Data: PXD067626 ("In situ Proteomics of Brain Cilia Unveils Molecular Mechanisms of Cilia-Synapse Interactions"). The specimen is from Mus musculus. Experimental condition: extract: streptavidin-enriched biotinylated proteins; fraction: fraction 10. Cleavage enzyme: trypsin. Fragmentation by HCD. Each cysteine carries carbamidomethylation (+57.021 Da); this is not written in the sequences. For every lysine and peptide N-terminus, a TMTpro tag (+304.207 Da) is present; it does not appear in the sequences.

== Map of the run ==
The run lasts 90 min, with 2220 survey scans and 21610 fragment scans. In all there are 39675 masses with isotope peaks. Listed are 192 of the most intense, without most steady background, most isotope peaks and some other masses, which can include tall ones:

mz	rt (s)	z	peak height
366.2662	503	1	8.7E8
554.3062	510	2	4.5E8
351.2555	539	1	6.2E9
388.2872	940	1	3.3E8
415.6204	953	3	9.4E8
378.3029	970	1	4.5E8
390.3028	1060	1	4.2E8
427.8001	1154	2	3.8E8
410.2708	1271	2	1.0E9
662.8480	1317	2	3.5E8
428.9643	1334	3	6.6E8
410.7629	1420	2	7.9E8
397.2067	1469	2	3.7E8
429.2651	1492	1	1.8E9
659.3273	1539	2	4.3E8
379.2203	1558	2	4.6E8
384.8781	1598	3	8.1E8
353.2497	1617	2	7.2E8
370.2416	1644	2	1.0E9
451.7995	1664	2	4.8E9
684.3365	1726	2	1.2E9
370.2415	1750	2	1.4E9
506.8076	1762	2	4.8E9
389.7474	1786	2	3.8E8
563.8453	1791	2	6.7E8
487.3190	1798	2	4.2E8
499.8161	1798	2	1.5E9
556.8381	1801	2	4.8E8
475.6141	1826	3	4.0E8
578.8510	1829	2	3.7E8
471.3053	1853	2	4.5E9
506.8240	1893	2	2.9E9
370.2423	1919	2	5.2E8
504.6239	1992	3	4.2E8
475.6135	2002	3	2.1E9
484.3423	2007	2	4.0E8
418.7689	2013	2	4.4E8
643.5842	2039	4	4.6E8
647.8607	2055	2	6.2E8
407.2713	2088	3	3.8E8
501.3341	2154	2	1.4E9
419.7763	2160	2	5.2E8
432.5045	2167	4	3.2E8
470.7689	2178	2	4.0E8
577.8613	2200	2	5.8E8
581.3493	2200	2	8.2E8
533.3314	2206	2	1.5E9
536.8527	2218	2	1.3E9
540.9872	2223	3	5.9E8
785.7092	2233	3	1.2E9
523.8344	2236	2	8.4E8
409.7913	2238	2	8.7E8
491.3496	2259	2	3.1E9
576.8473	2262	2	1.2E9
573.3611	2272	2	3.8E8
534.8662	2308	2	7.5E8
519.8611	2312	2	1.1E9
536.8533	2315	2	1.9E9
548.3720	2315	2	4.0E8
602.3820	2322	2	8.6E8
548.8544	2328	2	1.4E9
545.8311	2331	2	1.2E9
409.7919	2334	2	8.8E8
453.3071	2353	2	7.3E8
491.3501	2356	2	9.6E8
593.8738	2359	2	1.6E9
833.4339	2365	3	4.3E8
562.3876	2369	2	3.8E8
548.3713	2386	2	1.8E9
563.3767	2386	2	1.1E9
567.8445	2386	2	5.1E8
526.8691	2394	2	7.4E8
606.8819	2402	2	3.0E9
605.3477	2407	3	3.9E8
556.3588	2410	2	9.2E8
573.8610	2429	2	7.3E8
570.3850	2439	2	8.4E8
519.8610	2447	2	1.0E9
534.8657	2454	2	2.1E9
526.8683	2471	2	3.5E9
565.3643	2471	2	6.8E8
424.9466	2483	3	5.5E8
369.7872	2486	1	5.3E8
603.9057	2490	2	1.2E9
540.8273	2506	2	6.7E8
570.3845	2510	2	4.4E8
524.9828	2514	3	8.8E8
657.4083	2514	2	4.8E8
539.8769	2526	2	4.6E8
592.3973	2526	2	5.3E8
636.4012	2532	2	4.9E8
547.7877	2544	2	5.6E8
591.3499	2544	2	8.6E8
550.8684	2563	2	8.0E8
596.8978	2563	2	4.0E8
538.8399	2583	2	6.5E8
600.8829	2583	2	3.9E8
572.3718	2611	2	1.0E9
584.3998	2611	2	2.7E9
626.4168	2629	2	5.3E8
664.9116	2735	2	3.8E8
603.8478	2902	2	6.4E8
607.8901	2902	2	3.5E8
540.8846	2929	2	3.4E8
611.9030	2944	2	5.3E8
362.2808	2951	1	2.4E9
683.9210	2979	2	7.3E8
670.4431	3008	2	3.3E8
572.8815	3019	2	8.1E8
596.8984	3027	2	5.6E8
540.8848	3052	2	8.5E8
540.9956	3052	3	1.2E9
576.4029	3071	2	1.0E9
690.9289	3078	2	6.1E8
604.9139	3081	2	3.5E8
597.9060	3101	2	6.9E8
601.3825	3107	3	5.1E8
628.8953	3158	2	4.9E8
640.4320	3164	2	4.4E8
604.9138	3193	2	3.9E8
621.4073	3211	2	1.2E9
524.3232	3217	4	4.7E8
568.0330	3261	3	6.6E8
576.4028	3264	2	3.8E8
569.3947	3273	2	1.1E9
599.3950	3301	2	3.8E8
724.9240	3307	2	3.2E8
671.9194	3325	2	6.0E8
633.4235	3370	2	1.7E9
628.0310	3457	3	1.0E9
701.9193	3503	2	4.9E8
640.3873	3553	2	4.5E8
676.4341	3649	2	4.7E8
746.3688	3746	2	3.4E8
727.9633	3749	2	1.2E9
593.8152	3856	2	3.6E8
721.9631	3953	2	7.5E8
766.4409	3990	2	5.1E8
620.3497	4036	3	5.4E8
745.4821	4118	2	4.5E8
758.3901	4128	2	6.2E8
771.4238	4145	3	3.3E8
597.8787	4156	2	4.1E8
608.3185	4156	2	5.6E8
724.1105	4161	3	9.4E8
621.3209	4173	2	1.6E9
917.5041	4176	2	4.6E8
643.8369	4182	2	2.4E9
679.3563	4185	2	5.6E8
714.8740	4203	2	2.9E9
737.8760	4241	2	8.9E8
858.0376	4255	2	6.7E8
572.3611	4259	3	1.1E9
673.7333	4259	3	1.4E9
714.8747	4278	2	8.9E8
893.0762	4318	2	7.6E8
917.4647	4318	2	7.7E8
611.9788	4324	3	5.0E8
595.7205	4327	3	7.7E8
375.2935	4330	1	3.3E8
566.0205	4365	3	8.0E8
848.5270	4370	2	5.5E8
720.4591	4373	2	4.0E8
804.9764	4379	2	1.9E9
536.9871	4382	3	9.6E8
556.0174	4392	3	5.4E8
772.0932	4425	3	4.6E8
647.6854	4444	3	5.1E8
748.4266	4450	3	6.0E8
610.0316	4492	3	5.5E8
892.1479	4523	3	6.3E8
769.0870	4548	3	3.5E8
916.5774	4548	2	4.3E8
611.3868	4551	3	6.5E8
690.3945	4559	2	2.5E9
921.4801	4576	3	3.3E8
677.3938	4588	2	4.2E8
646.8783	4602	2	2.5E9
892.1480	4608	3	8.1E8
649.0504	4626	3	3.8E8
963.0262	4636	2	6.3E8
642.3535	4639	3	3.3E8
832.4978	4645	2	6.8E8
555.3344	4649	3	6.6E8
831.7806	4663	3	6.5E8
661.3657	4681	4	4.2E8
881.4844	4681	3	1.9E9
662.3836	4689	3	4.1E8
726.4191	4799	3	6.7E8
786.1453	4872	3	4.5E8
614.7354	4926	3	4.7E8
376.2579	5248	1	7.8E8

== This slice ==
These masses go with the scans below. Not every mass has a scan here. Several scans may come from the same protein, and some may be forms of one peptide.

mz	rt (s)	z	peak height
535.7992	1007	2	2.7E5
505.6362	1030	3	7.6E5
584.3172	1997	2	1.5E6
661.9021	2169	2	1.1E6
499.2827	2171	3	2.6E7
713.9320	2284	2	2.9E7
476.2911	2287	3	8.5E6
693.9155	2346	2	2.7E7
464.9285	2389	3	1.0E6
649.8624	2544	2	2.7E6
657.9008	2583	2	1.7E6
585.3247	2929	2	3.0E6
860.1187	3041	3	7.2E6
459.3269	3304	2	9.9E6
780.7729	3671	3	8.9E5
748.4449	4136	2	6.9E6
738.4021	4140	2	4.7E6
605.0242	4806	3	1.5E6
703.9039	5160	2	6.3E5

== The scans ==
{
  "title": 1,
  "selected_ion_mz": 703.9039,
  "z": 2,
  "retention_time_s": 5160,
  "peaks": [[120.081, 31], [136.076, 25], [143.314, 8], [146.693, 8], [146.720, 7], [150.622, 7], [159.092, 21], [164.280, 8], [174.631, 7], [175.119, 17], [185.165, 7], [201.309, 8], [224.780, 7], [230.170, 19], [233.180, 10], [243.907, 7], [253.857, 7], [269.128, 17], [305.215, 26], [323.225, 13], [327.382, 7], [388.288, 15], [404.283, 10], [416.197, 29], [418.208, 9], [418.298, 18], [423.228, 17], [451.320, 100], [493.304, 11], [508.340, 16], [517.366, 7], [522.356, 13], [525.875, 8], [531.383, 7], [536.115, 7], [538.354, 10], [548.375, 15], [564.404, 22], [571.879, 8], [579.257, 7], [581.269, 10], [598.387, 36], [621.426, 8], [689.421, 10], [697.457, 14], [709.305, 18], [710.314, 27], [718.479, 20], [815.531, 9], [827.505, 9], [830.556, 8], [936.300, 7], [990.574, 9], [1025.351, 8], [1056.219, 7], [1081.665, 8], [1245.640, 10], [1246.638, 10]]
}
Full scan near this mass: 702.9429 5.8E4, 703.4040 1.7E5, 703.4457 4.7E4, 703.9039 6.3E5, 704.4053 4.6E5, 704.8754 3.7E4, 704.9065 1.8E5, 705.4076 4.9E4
Ions assigned: nothing assigned
What it could be: no peptide assigned

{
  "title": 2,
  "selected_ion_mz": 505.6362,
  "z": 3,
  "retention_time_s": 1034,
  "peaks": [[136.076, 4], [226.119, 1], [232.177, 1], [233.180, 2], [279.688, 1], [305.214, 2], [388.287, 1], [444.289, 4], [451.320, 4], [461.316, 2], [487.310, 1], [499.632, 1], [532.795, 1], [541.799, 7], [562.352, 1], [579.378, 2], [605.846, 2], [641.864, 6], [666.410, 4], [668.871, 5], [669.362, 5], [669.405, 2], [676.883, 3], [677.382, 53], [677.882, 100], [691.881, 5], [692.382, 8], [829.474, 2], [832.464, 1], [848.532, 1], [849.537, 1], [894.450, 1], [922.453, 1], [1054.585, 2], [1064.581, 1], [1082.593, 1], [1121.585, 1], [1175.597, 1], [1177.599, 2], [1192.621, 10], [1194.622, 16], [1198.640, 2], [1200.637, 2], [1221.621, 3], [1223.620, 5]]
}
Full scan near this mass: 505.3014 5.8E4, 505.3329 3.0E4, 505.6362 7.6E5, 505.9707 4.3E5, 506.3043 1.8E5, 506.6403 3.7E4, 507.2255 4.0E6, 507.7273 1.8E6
Ions assigned:
451.320 y1
579.378 y2
666.410 y3
829.474 y4
1054.585 y6
461.316 b1
279.688 b2 2+
1064.581 b6
532.795 b6 2+
562.352 y2-NH3
669.405 b3-NH3
832.464 b4-NH3
499.632 prec-H2O 3+
136.076 immonium Y
305.214 intact tag
What it could be:
#1 RPQYSQK | 90%
Source protein: Protein furry homolog (Fry, E9Q8I9)

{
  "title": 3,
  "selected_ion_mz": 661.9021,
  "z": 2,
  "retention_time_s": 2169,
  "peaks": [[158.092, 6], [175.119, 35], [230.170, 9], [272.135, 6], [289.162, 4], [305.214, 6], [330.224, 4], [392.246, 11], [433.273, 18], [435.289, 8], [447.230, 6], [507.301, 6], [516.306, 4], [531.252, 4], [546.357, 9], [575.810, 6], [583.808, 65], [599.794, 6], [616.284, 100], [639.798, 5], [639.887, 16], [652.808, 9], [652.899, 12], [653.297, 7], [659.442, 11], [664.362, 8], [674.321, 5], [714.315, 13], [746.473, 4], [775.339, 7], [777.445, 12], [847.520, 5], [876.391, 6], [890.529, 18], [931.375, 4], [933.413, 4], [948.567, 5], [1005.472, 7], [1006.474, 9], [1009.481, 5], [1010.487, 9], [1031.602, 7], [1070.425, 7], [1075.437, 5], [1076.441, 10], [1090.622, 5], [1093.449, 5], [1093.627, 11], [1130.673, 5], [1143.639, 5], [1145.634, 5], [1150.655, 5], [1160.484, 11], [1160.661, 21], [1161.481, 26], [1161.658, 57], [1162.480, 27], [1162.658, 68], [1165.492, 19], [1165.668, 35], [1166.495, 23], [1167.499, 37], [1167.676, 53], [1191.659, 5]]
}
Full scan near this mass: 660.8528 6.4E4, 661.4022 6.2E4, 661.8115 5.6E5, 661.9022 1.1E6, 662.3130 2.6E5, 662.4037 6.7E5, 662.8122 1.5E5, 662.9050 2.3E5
Ions assigned:
175.119 y1
664.362 y6
777.445 y7
890.529 y8
433.273 b1
546.357 b2
659.442 b3
746.473 b4
847.520 b5
948.567 b6
158.092 y1-NH3
1031.602 b7-H2O
1130.673 b8-H2O
652.899 prec-H2O 2+
305.214 intact tag
What it could be:
#1 QILSTTTVR | 99%
Source protein: Vesicular glutamate transporter 2 (Slc17a6, Q8BLE7)

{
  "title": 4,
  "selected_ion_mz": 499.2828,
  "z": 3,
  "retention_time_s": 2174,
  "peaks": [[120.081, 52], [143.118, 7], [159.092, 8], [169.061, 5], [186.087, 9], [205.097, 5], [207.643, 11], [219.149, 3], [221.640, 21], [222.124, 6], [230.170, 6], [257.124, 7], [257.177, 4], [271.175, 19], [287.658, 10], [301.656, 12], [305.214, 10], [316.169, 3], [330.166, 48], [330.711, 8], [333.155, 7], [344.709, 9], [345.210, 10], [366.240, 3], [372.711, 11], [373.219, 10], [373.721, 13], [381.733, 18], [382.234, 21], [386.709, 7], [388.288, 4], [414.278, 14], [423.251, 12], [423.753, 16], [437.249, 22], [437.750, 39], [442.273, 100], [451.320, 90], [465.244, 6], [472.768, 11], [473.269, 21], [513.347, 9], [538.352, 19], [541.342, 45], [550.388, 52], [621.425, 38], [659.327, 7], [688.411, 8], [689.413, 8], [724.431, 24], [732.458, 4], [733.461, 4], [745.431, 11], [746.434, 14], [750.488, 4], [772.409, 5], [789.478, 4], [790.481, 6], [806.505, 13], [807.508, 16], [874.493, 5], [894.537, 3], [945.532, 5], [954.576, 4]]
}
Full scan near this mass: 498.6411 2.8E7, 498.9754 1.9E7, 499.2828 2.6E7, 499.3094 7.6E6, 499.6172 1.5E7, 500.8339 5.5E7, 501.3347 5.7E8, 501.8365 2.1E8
Ions assigned:
451.320 y1
538.352 y2
724.431 y3
894.537 y5
465.244 b1
301.656 b2 2+
659.327 b3
330.166 b3 2+
772.409 b4
386.709 b4 2+
437.249 a1
159.092 immonium W
305.214 intact tag
What it could be:
#1 CHGIWSK | 98%
Source protein: Vesicular glutamate transporter 1 (Slc17a7, Q3TXX4) (or a close relative)

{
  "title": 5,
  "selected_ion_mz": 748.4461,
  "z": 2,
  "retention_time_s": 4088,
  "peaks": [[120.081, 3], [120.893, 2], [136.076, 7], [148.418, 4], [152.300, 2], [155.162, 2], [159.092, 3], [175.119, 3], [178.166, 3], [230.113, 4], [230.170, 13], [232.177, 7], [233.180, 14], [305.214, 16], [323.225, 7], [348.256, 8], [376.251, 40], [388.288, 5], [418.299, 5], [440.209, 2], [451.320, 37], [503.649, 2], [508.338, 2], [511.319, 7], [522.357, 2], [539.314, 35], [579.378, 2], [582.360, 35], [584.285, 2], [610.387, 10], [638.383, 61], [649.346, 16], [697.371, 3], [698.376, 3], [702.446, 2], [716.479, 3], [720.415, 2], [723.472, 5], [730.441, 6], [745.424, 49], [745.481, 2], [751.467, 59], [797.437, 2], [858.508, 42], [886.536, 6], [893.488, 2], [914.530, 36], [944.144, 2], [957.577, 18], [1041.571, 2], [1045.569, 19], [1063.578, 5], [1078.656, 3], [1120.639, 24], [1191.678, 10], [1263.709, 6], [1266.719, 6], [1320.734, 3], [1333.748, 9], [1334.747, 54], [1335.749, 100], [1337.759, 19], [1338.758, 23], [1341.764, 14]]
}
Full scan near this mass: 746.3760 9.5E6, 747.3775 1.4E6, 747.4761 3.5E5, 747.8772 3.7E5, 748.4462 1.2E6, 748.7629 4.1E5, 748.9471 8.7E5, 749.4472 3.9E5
Ions assigned:
451.320 y1
582.360 y2
745.424 y3
858.508 y4
957.577 y5
1120.639 y6
376.251 b1
539.314 b2
638.383 b3
751.467 b4
914.530 b5
1045.569 b6
348.256 a1
511.319 a2
610.387 a3
723.472 a4
886.536 a5
136.076 immonium Y
305.214 intact tag
What it could be:
#1 AYVLYMK | 99%
Source protein: Ubiquitin carboxyl-terminal hydrolase 8 (Usp8, Q80U87)

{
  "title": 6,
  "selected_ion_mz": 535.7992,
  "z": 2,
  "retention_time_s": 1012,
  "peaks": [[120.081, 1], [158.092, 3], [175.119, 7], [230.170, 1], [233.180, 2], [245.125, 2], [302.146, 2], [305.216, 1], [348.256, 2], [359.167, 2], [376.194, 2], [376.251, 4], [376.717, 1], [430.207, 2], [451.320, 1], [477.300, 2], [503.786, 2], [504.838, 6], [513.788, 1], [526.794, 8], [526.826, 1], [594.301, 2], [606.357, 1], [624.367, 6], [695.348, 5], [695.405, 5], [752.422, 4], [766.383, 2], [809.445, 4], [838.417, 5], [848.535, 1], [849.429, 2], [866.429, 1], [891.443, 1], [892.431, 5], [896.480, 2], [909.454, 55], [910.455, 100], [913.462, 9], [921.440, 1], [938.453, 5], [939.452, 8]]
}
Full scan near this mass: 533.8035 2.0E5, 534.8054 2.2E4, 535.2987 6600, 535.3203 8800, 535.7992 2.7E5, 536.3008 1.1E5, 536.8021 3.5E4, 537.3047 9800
Ions assigned:
175.119 y1
376.194 y4
594.301 y6
695.348 y7
376.251 b1
477.300 b2
624.367 b3
695.405 b4
752.422 b5
809.445 b6
896.480 b7
158.092 y1-NH3
245.125 y2-NH3
302.146 y3-NH3
359.167 y4-NH3
430.207 y5-NH3
606.357 b3-H2O
348.256 a1
526.794 prec-H2O 2+
120.081 immonium F
305.216 intact tag
What it could be:
#1 ATFAGGSR | 99%
Source protein: Protein furry homolog (Fry, E9Q8I9)

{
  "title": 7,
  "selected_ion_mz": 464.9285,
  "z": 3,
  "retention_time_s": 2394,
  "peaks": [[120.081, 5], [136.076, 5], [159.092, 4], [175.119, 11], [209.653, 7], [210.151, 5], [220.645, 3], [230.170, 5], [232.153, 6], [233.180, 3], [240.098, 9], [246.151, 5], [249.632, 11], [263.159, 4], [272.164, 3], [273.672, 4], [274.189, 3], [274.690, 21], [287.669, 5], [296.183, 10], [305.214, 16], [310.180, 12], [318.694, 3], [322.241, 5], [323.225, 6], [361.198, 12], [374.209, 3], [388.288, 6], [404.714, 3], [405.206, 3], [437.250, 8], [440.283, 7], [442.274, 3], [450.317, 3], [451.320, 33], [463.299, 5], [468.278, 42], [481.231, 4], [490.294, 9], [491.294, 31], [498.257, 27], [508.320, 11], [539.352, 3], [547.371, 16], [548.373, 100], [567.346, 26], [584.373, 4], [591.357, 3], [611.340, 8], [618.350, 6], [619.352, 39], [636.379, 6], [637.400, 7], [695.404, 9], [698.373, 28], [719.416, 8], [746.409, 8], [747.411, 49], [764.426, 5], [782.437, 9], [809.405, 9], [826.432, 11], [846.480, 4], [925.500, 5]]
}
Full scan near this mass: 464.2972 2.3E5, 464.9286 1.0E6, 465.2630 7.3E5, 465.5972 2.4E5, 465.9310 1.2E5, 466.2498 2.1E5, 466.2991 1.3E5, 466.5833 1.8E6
Ions assigned:
175.119 y1
361.198 y2
498.257 y3
249.632 y3 2+
611.340 y4
698.373 y5
826.432 y6
925.500 y7
468.278 b1
567.346 b2
695.404 b3
782.437 b4
481.231 y3-NH3
809.405 y6-NH3
404.714 y6-H2O 2+
405.206 y6-NH3 2+
764.426 b4-H2O
440.283 a1
539.352 a2
136.076 immonium Y
159.092 immonium W
305.214 intact tag
What it could be:
#1 YVQSIHWR | 99%
Source protein: Protein furry homolog (Fry, E9Q8I9)

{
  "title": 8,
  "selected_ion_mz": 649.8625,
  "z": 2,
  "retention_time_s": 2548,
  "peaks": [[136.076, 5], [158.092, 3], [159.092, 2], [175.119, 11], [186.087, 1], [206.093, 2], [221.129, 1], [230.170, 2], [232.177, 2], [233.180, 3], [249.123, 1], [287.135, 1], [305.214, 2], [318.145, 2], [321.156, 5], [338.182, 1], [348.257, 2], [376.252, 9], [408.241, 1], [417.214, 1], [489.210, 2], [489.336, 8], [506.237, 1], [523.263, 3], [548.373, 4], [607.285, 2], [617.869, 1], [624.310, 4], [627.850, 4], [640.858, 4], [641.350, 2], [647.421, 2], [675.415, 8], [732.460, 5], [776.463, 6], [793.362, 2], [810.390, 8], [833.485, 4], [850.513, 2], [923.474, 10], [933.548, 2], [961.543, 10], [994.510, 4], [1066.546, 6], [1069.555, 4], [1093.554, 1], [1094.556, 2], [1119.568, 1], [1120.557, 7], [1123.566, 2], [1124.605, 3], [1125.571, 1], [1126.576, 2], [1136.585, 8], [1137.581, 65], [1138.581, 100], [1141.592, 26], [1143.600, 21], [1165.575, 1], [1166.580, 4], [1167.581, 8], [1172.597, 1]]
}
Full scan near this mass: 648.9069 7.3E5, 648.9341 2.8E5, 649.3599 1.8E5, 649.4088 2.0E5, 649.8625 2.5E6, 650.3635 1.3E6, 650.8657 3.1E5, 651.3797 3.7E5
Ions assigned:
175.119 y1
338.182 y2
523.263 y4
624.310 y5
810.390 y6
923.474 y7
376.252 b1
489.336 b2
675.415 b3
776.463 b4
833.485 b5
961.543 b6
1124.605 b7
158.092 y1-NH3
321.156 y2-NH3
506.237 y4-NH3
607.285 y5-NH3
793.362 y6-NH3
348.257 a1
647.421 a3
933.548 a6
640.858 prec-H2O 2+
641.350 prec-NH3 2+
287.135 internal TGQ
136.076 immonium Y
159.092 immonium W
305.214 intact tag
What it could be:
#1 ALWTGQYR | 99%
Source protein: Ubiquitin carboxyl-terminal hydrolase 8 (Usp8, Q80U87)

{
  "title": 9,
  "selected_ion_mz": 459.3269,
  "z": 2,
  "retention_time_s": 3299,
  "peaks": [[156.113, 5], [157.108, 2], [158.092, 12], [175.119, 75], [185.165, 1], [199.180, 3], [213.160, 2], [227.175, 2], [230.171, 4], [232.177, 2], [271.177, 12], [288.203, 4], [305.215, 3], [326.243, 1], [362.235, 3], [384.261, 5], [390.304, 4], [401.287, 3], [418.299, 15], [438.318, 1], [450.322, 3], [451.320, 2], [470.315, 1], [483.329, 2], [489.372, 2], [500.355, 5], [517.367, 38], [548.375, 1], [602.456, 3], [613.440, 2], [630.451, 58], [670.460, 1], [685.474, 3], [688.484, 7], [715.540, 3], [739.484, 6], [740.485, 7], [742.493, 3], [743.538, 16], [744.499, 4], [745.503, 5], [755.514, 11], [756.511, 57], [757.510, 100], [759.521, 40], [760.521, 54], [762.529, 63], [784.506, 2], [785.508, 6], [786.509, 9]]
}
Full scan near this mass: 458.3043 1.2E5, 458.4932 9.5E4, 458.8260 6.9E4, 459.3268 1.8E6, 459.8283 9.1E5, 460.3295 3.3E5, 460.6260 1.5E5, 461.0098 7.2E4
Ions assigned: nothing assigned
What it could be: unidentified

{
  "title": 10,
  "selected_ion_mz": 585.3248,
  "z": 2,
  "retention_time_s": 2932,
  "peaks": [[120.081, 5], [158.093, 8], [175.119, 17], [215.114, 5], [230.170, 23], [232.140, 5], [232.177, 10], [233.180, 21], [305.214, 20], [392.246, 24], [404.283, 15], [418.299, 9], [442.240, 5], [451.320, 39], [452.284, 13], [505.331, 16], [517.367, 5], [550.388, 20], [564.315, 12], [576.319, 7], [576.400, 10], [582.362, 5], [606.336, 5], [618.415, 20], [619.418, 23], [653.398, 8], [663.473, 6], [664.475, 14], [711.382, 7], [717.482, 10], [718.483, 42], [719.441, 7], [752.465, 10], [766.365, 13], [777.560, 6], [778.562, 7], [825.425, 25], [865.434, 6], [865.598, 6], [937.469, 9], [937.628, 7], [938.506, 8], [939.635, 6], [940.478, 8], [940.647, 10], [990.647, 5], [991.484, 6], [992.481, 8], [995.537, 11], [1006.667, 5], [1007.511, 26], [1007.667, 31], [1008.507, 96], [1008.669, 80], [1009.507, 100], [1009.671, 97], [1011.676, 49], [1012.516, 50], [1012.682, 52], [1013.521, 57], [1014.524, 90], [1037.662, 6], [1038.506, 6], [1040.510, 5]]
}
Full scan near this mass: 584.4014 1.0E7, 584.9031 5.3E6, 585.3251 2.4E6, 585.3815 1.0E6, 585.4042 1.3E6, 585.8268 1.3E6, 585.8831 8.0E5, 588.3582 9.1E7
Ions assigned:
175.119 y1
232.140 y2
606.336 y5
766.365 y6
404.283 b1
564.315 b2
711.382 b3
825.425 b4
938.506 b5
995.537 b6
158.093 y1-NH3
215.114 y2-NH3
442.240 y4-NH3
576.319 prec-H2O 2+
120.081 immonium F
305.214 intact tag
What it could be:
#1 VCFNLGR | 90%
Source protein: Dystrophia myotonica WD repeat-containing protein (Dmwd, Q08274)

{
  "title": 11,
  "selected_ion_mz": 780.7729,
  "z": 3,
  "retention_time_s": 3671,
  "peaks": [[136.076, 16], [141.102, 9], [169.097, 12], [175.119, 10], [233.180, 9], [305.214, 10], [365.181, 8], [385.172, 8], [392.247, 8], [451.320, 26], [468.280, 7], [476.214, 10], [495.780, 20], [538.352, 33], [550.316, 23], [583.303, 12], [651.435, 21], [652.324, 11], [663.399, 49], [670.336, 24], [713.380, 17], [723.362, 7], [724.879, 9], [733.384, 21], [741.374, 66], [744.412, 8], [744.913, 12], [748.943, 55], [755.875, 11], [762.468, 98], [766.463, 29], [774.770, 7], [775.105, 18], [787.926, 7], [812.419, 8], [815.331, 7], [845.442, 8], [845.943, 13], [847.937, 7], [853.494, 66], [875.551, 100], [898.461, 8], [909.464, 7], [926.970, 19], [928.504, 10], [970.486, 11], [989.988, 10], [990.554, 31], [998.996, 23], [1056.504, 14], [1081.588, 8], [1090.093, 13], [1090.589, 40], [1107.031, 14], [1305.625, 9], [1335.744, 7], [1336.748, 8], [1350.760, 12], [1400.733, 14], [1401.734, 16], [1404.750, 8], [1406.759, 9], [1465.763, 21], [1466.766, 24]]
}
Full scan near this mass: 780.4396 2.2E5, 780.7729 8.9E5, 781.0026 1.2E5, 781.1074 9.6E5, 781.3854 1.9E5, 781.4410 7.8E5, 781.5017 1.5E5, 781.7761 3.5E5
Ions assigned:
451.320 y1
538.352 y2
651.435 y3
766.463 y4
853.494 y5
990.554 y6
495.780 y6 2+
1465.763 y10
733.384 y10 2+
392.247 b1
550.316 b3
663.399 b4
762.468 b5
875.551 b6
1350.760 b10
744.412 b11 2+
787.926 b12 2+
845.442 b13 2+
774.770 prec-H2O 3+
775.105 prec-NH3 3+
476.214 internal PSYQ
136.076 immonium Y
305.214 intact tag
744.913 b11 2+ isotope
845.943 b13 2+ isotope
1466.766 y10 isotope
What it could be:
#1 SASLVLPSYQHSDLSK | 99%
Source protein: Protein furry homolog (Fry, E9Q8I9)

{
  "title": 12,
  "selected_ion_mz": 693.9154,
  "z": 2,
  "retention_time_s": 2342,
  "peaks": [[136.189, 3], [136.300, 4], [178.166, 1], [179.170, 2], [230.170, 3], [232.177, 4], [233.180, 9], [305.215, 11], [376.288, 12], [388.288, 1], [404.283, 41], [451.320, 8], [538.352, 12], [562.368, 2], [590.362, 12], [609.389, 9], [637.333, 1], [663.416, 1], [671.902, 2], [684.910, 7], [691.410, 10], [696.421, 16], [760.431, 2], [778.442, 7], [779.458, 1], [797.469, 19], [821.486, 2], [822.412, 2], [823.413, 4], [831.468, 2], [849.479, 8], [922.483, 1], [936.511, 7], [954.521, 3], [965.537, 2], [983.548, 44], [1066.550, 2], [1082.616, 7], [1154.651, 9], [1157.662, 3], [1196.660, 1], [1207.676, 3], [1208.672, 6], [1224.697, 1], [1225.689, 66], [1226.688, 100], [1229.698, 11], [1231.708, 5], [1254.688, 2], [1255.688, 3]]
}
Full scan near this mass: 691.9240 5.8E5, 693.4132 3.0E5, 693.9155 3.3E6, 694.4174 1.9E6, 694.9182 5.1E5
Ions assigned:
451.320 y1
538.352 y2
609.389 y3
696.421 y4
797.469 y5
983.548 y6
404.283 b1
590.362 b2
691.410 b3
778.442 b4
849.479 b5
936.511 b6
779.458 y5-H2O
965.537 y6-H2O
760.431 b4-H2O
831.468 b5-H2O
376.288 a1
562.368 a2
663.416 a3
821.486 a5
684.910 prec-H2O 2+
305.215 intact tag
What it could be:
#1 VWTSASK | 99%
Source protein: Protein furry homolog (Fry, E9Q8I9)

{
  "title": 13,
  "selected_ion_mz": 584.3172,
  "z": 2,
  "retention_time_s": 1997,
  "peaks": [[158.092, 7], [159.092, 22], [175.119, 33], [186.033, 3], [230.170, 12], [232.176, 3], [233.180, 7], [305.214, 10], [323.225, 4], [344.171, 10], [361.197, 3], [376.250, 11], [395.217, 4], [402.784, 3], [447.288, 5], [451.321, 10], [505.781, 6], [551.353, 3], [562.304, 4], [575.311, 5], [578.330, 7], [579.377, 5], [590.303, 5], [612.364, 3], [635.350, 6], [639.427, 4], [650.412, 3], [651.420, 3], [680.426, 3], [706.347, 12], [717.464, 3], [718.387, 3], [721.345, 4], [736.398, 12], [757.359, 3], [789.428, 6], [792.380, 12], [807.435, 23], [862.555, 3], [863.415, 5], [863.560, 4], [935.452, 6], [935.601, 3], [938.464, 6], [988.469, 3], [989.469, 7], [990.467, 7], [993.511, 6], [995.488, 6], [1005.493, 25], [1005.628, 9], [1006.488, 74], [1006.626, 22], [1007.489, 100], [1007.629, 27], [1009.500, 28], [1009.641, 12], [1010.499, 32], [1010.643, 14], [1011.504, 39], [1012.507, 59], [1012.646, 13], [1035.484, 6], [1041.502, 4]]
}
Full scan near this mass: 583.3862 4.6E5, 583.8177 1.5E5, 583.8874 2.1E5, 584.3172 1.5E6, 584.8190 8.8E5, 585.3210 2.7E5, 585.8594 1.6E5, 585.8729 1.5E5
Ions assigned:
175.119 y1
361.197 y2
590.303 y5
721.345 y6
792.380 y7
376.250 b1
447.288 b2
578.330 b3
635.350 b4
736.398 b5
807.435 b6
993.511 b7
158.092 y1-NH3
344.171 y2-NH3
718.387 b5-H2O
789.428 b6-H2O
575.311 prec-H2O 2+
159.092 immonium W
305.214 intact tag
What it could be:
#1 AAMGTAWR | 99%
Source protein: Phospholipase D2 (Pld2, P97813)

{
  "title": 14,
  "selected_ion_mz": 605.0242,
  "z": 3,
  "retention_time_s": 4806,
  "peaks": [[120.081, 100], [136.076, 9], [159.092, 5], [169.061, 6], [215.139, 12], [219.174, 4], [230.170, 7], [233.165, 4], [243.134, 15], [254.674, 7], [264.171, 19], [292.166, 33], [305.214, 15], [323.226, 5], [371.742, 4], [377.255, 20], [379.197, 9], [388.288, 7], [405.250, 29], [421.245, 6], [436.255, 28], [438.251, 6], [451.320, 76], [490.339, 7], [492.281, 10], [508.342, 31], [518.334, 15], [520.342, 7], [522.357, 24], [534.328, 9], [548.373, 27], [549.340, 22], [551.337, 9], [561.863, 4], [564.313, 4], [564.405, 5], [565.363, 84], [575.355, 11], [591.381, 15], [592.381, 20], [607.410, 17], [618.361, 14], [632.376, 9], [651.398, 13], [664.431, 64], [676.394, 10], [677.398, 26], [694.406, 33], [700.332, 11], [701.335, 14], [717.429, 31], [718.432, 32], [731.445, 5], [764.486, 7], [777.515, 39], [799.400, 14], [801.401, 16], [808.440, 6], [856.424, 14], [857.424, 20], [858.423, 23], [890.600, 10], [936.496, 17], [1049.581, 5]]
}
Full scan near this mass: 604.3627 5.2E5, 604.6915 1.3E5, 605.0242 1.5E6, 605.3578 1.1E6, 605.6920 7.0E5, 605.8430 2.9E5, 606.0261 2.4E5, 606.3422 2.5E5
Ions assigned:
451.320 y1
522.357 y2
651.398 y3
764.486 y4
436.255 b1
564.313 b2
677.398 b3
808.440 b4
936.496 b5
1049.581 b6
305.214 intact tag
What it could be:
#1 MQLMQILEAK | 99%
Source protein: Protein furry homolog (Fry, E9Q8I9)

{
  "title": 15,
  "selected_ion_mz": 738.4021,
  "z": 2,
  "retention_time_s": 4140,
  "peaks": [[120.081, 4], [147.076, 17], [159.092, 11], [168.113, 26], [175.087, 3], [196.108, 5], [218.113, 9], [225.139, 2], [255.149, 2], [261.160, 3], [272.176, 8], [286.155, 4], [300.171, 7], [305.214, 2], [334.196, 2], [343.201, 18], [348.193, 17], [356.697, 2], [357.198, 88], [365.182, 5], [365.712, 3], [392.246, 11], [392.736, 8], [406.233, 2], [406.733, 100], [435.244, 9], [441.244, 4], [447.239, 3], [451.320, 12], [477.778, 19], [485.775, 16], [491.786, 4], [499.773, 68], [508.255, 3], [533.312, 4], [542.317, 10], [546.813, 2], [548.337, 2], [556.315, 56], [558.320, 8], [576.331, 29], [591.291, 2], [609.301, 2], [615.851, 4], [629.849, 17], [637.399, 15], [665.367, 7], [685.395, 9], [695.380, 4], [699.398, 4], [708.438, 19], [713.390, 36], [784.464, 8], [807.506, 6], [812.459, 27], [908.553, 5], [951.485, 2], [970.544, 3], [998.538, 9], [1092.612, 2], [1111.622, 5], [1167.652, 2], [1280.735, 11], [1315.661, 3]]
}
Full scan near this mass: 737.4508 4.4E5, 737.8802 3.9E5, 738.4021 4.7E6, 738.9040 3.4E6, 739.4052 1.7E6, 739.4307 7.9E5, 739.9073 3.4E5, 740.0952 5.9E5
Ions assigned:
147.076 y1
218.113 y2
365.182 y3
392.246 b1
576.331 b3
713.390 b4
812.459 b5
406.733 b5 2+
998.538 b6
499.773 b6 2+
1111.622 b7
556.315 b7 2+
629.849 b8 2+
665.367 b9 2+
558.320 b3-H2O
695.380 b4-H2O
548.337 a3
685.395 a4
784.464 a5
970.544 a6
261.160 internal IF
272.176 internal WI-CO
286.155 internal VW
300.171 internal WI
447.239 internal WIF
120.081 immonium F
159.092 immonium W
305.214 intact tag
What it could be:
#1 SPSHVWIFAQ | 99%
Source protein: Protein furry homolog (Fry, E9Q8I9)

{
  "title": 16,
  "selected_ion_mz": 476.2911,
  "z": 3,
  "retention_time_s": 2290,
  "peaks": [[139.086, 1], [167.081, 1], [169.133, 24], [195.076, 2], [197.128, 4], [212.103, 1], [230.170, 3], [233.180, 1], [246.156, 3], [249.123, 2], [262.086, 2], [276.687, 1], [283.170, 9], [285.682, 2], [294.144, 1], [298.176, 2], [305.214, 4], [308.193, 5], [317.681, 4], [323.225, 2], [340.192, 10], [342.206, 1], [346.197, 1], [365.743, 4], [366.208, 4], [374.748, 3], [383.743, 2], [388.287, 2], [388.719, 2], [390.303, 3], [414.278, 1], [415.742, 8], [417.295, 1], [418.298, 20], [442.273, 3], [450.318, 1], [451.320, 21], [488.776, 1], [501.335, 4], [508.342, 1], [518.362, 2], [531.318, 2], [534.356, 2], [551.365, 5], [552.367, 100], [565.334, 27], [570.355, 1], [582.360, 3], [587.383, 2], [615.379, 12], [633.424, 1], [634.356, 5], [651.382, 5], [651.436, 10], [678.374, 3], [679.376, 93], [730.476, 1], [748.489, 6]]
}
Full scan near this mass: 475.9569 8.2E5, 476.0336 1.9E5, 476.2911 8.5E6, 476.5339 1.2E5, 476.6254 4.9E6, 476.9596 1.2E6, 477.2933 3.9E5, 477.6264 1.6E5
Ions assigned:
451.320 y1
552.367 y2
276.687 y2 2+
651.436 y3
748.489 y4
374.748 y4 2+
418.298 b1
565.334 b2
679.376 b3
534.356 y2-H2O
633.424 y3-H2O
730.476 y4-H2O
365.743 y4-H2O 2+
501.335 b2-CH4SO
615.379 b3-CH4SO
390.303 a1
651.382 a3
169.133 internal PV-CO
197.128 internal PV
212.103 internal NP
262.086 internal M(ox)N
298.176 internal PVT
305.214 intact tag
What it could be:
#1 LM(ox)NPVTK | 99%
Source protein: Vesicular glutamate transporter 1 (Slc17a7, Q3TXX4)

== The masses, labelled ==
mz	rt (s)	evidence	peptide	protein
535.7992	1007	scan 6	ATFAGGSR	Fry
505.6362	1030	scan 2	RPQYSQK	Fry
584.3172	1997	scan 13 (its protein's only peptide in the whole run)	AAMGTAWR	Pld2 (rests on one peptide)
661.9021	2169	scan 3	QILSTTTVR	Slc17a6
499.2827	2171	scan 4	CHGIWSK	Slc17a7 (or a close relative)
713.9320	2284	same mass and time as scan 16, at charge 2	LM(ox)NPVTK	Slc17a7
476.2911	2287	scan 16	LM(ox)NPVTK	Slc17a7
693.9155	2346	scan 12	VWTSASK	Fry
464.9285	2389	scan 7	YVQSIHWR	Fry
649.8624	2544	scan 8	ALWTGQYR	Usp8
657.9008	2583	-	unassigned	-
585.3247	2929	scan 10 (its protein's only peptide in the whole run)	VCFNLGR	Dmwd (rests on one peptide)
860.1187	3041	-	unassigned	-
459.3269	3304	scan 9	unassigned	-
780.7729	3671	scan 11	SASLVLPSYQHSDLSK	Fry
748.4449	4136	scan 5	AYVLYMK	Usp8
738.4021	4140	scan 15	SPSHVWIFAQ	Fry
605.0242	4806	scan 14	MQLMQILEAK	Fry
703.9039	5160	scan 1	unassigned	-

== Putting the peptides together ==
- Scans 2, 6, 7, 11, 12, 14 and 15: 7 peptides of Protein furry homolog (Fry, E9Q8I9). These scans cover residues 837-846, 1278-1287, 2282-2289, 2302-2317, 2323-2329, 2393-2399 and 2809-2816 of its 3020 residues.
- Scans 4 and 16: 2 peptides of Vesicular glutamate transporter 1 (Slc17a7, Q3TXX4). These scans cover residues 190-196 and 284-290 of its 560 residues. 1 of the peptides could also come from a close relative.
- Scans 5 and 8: 2 peptides of Ubiquitin carboxyl-terminal hydrolase 8 (Usp8, Q80U87). These scans cover residues 59-65 and 798-805 of its 1080 residues.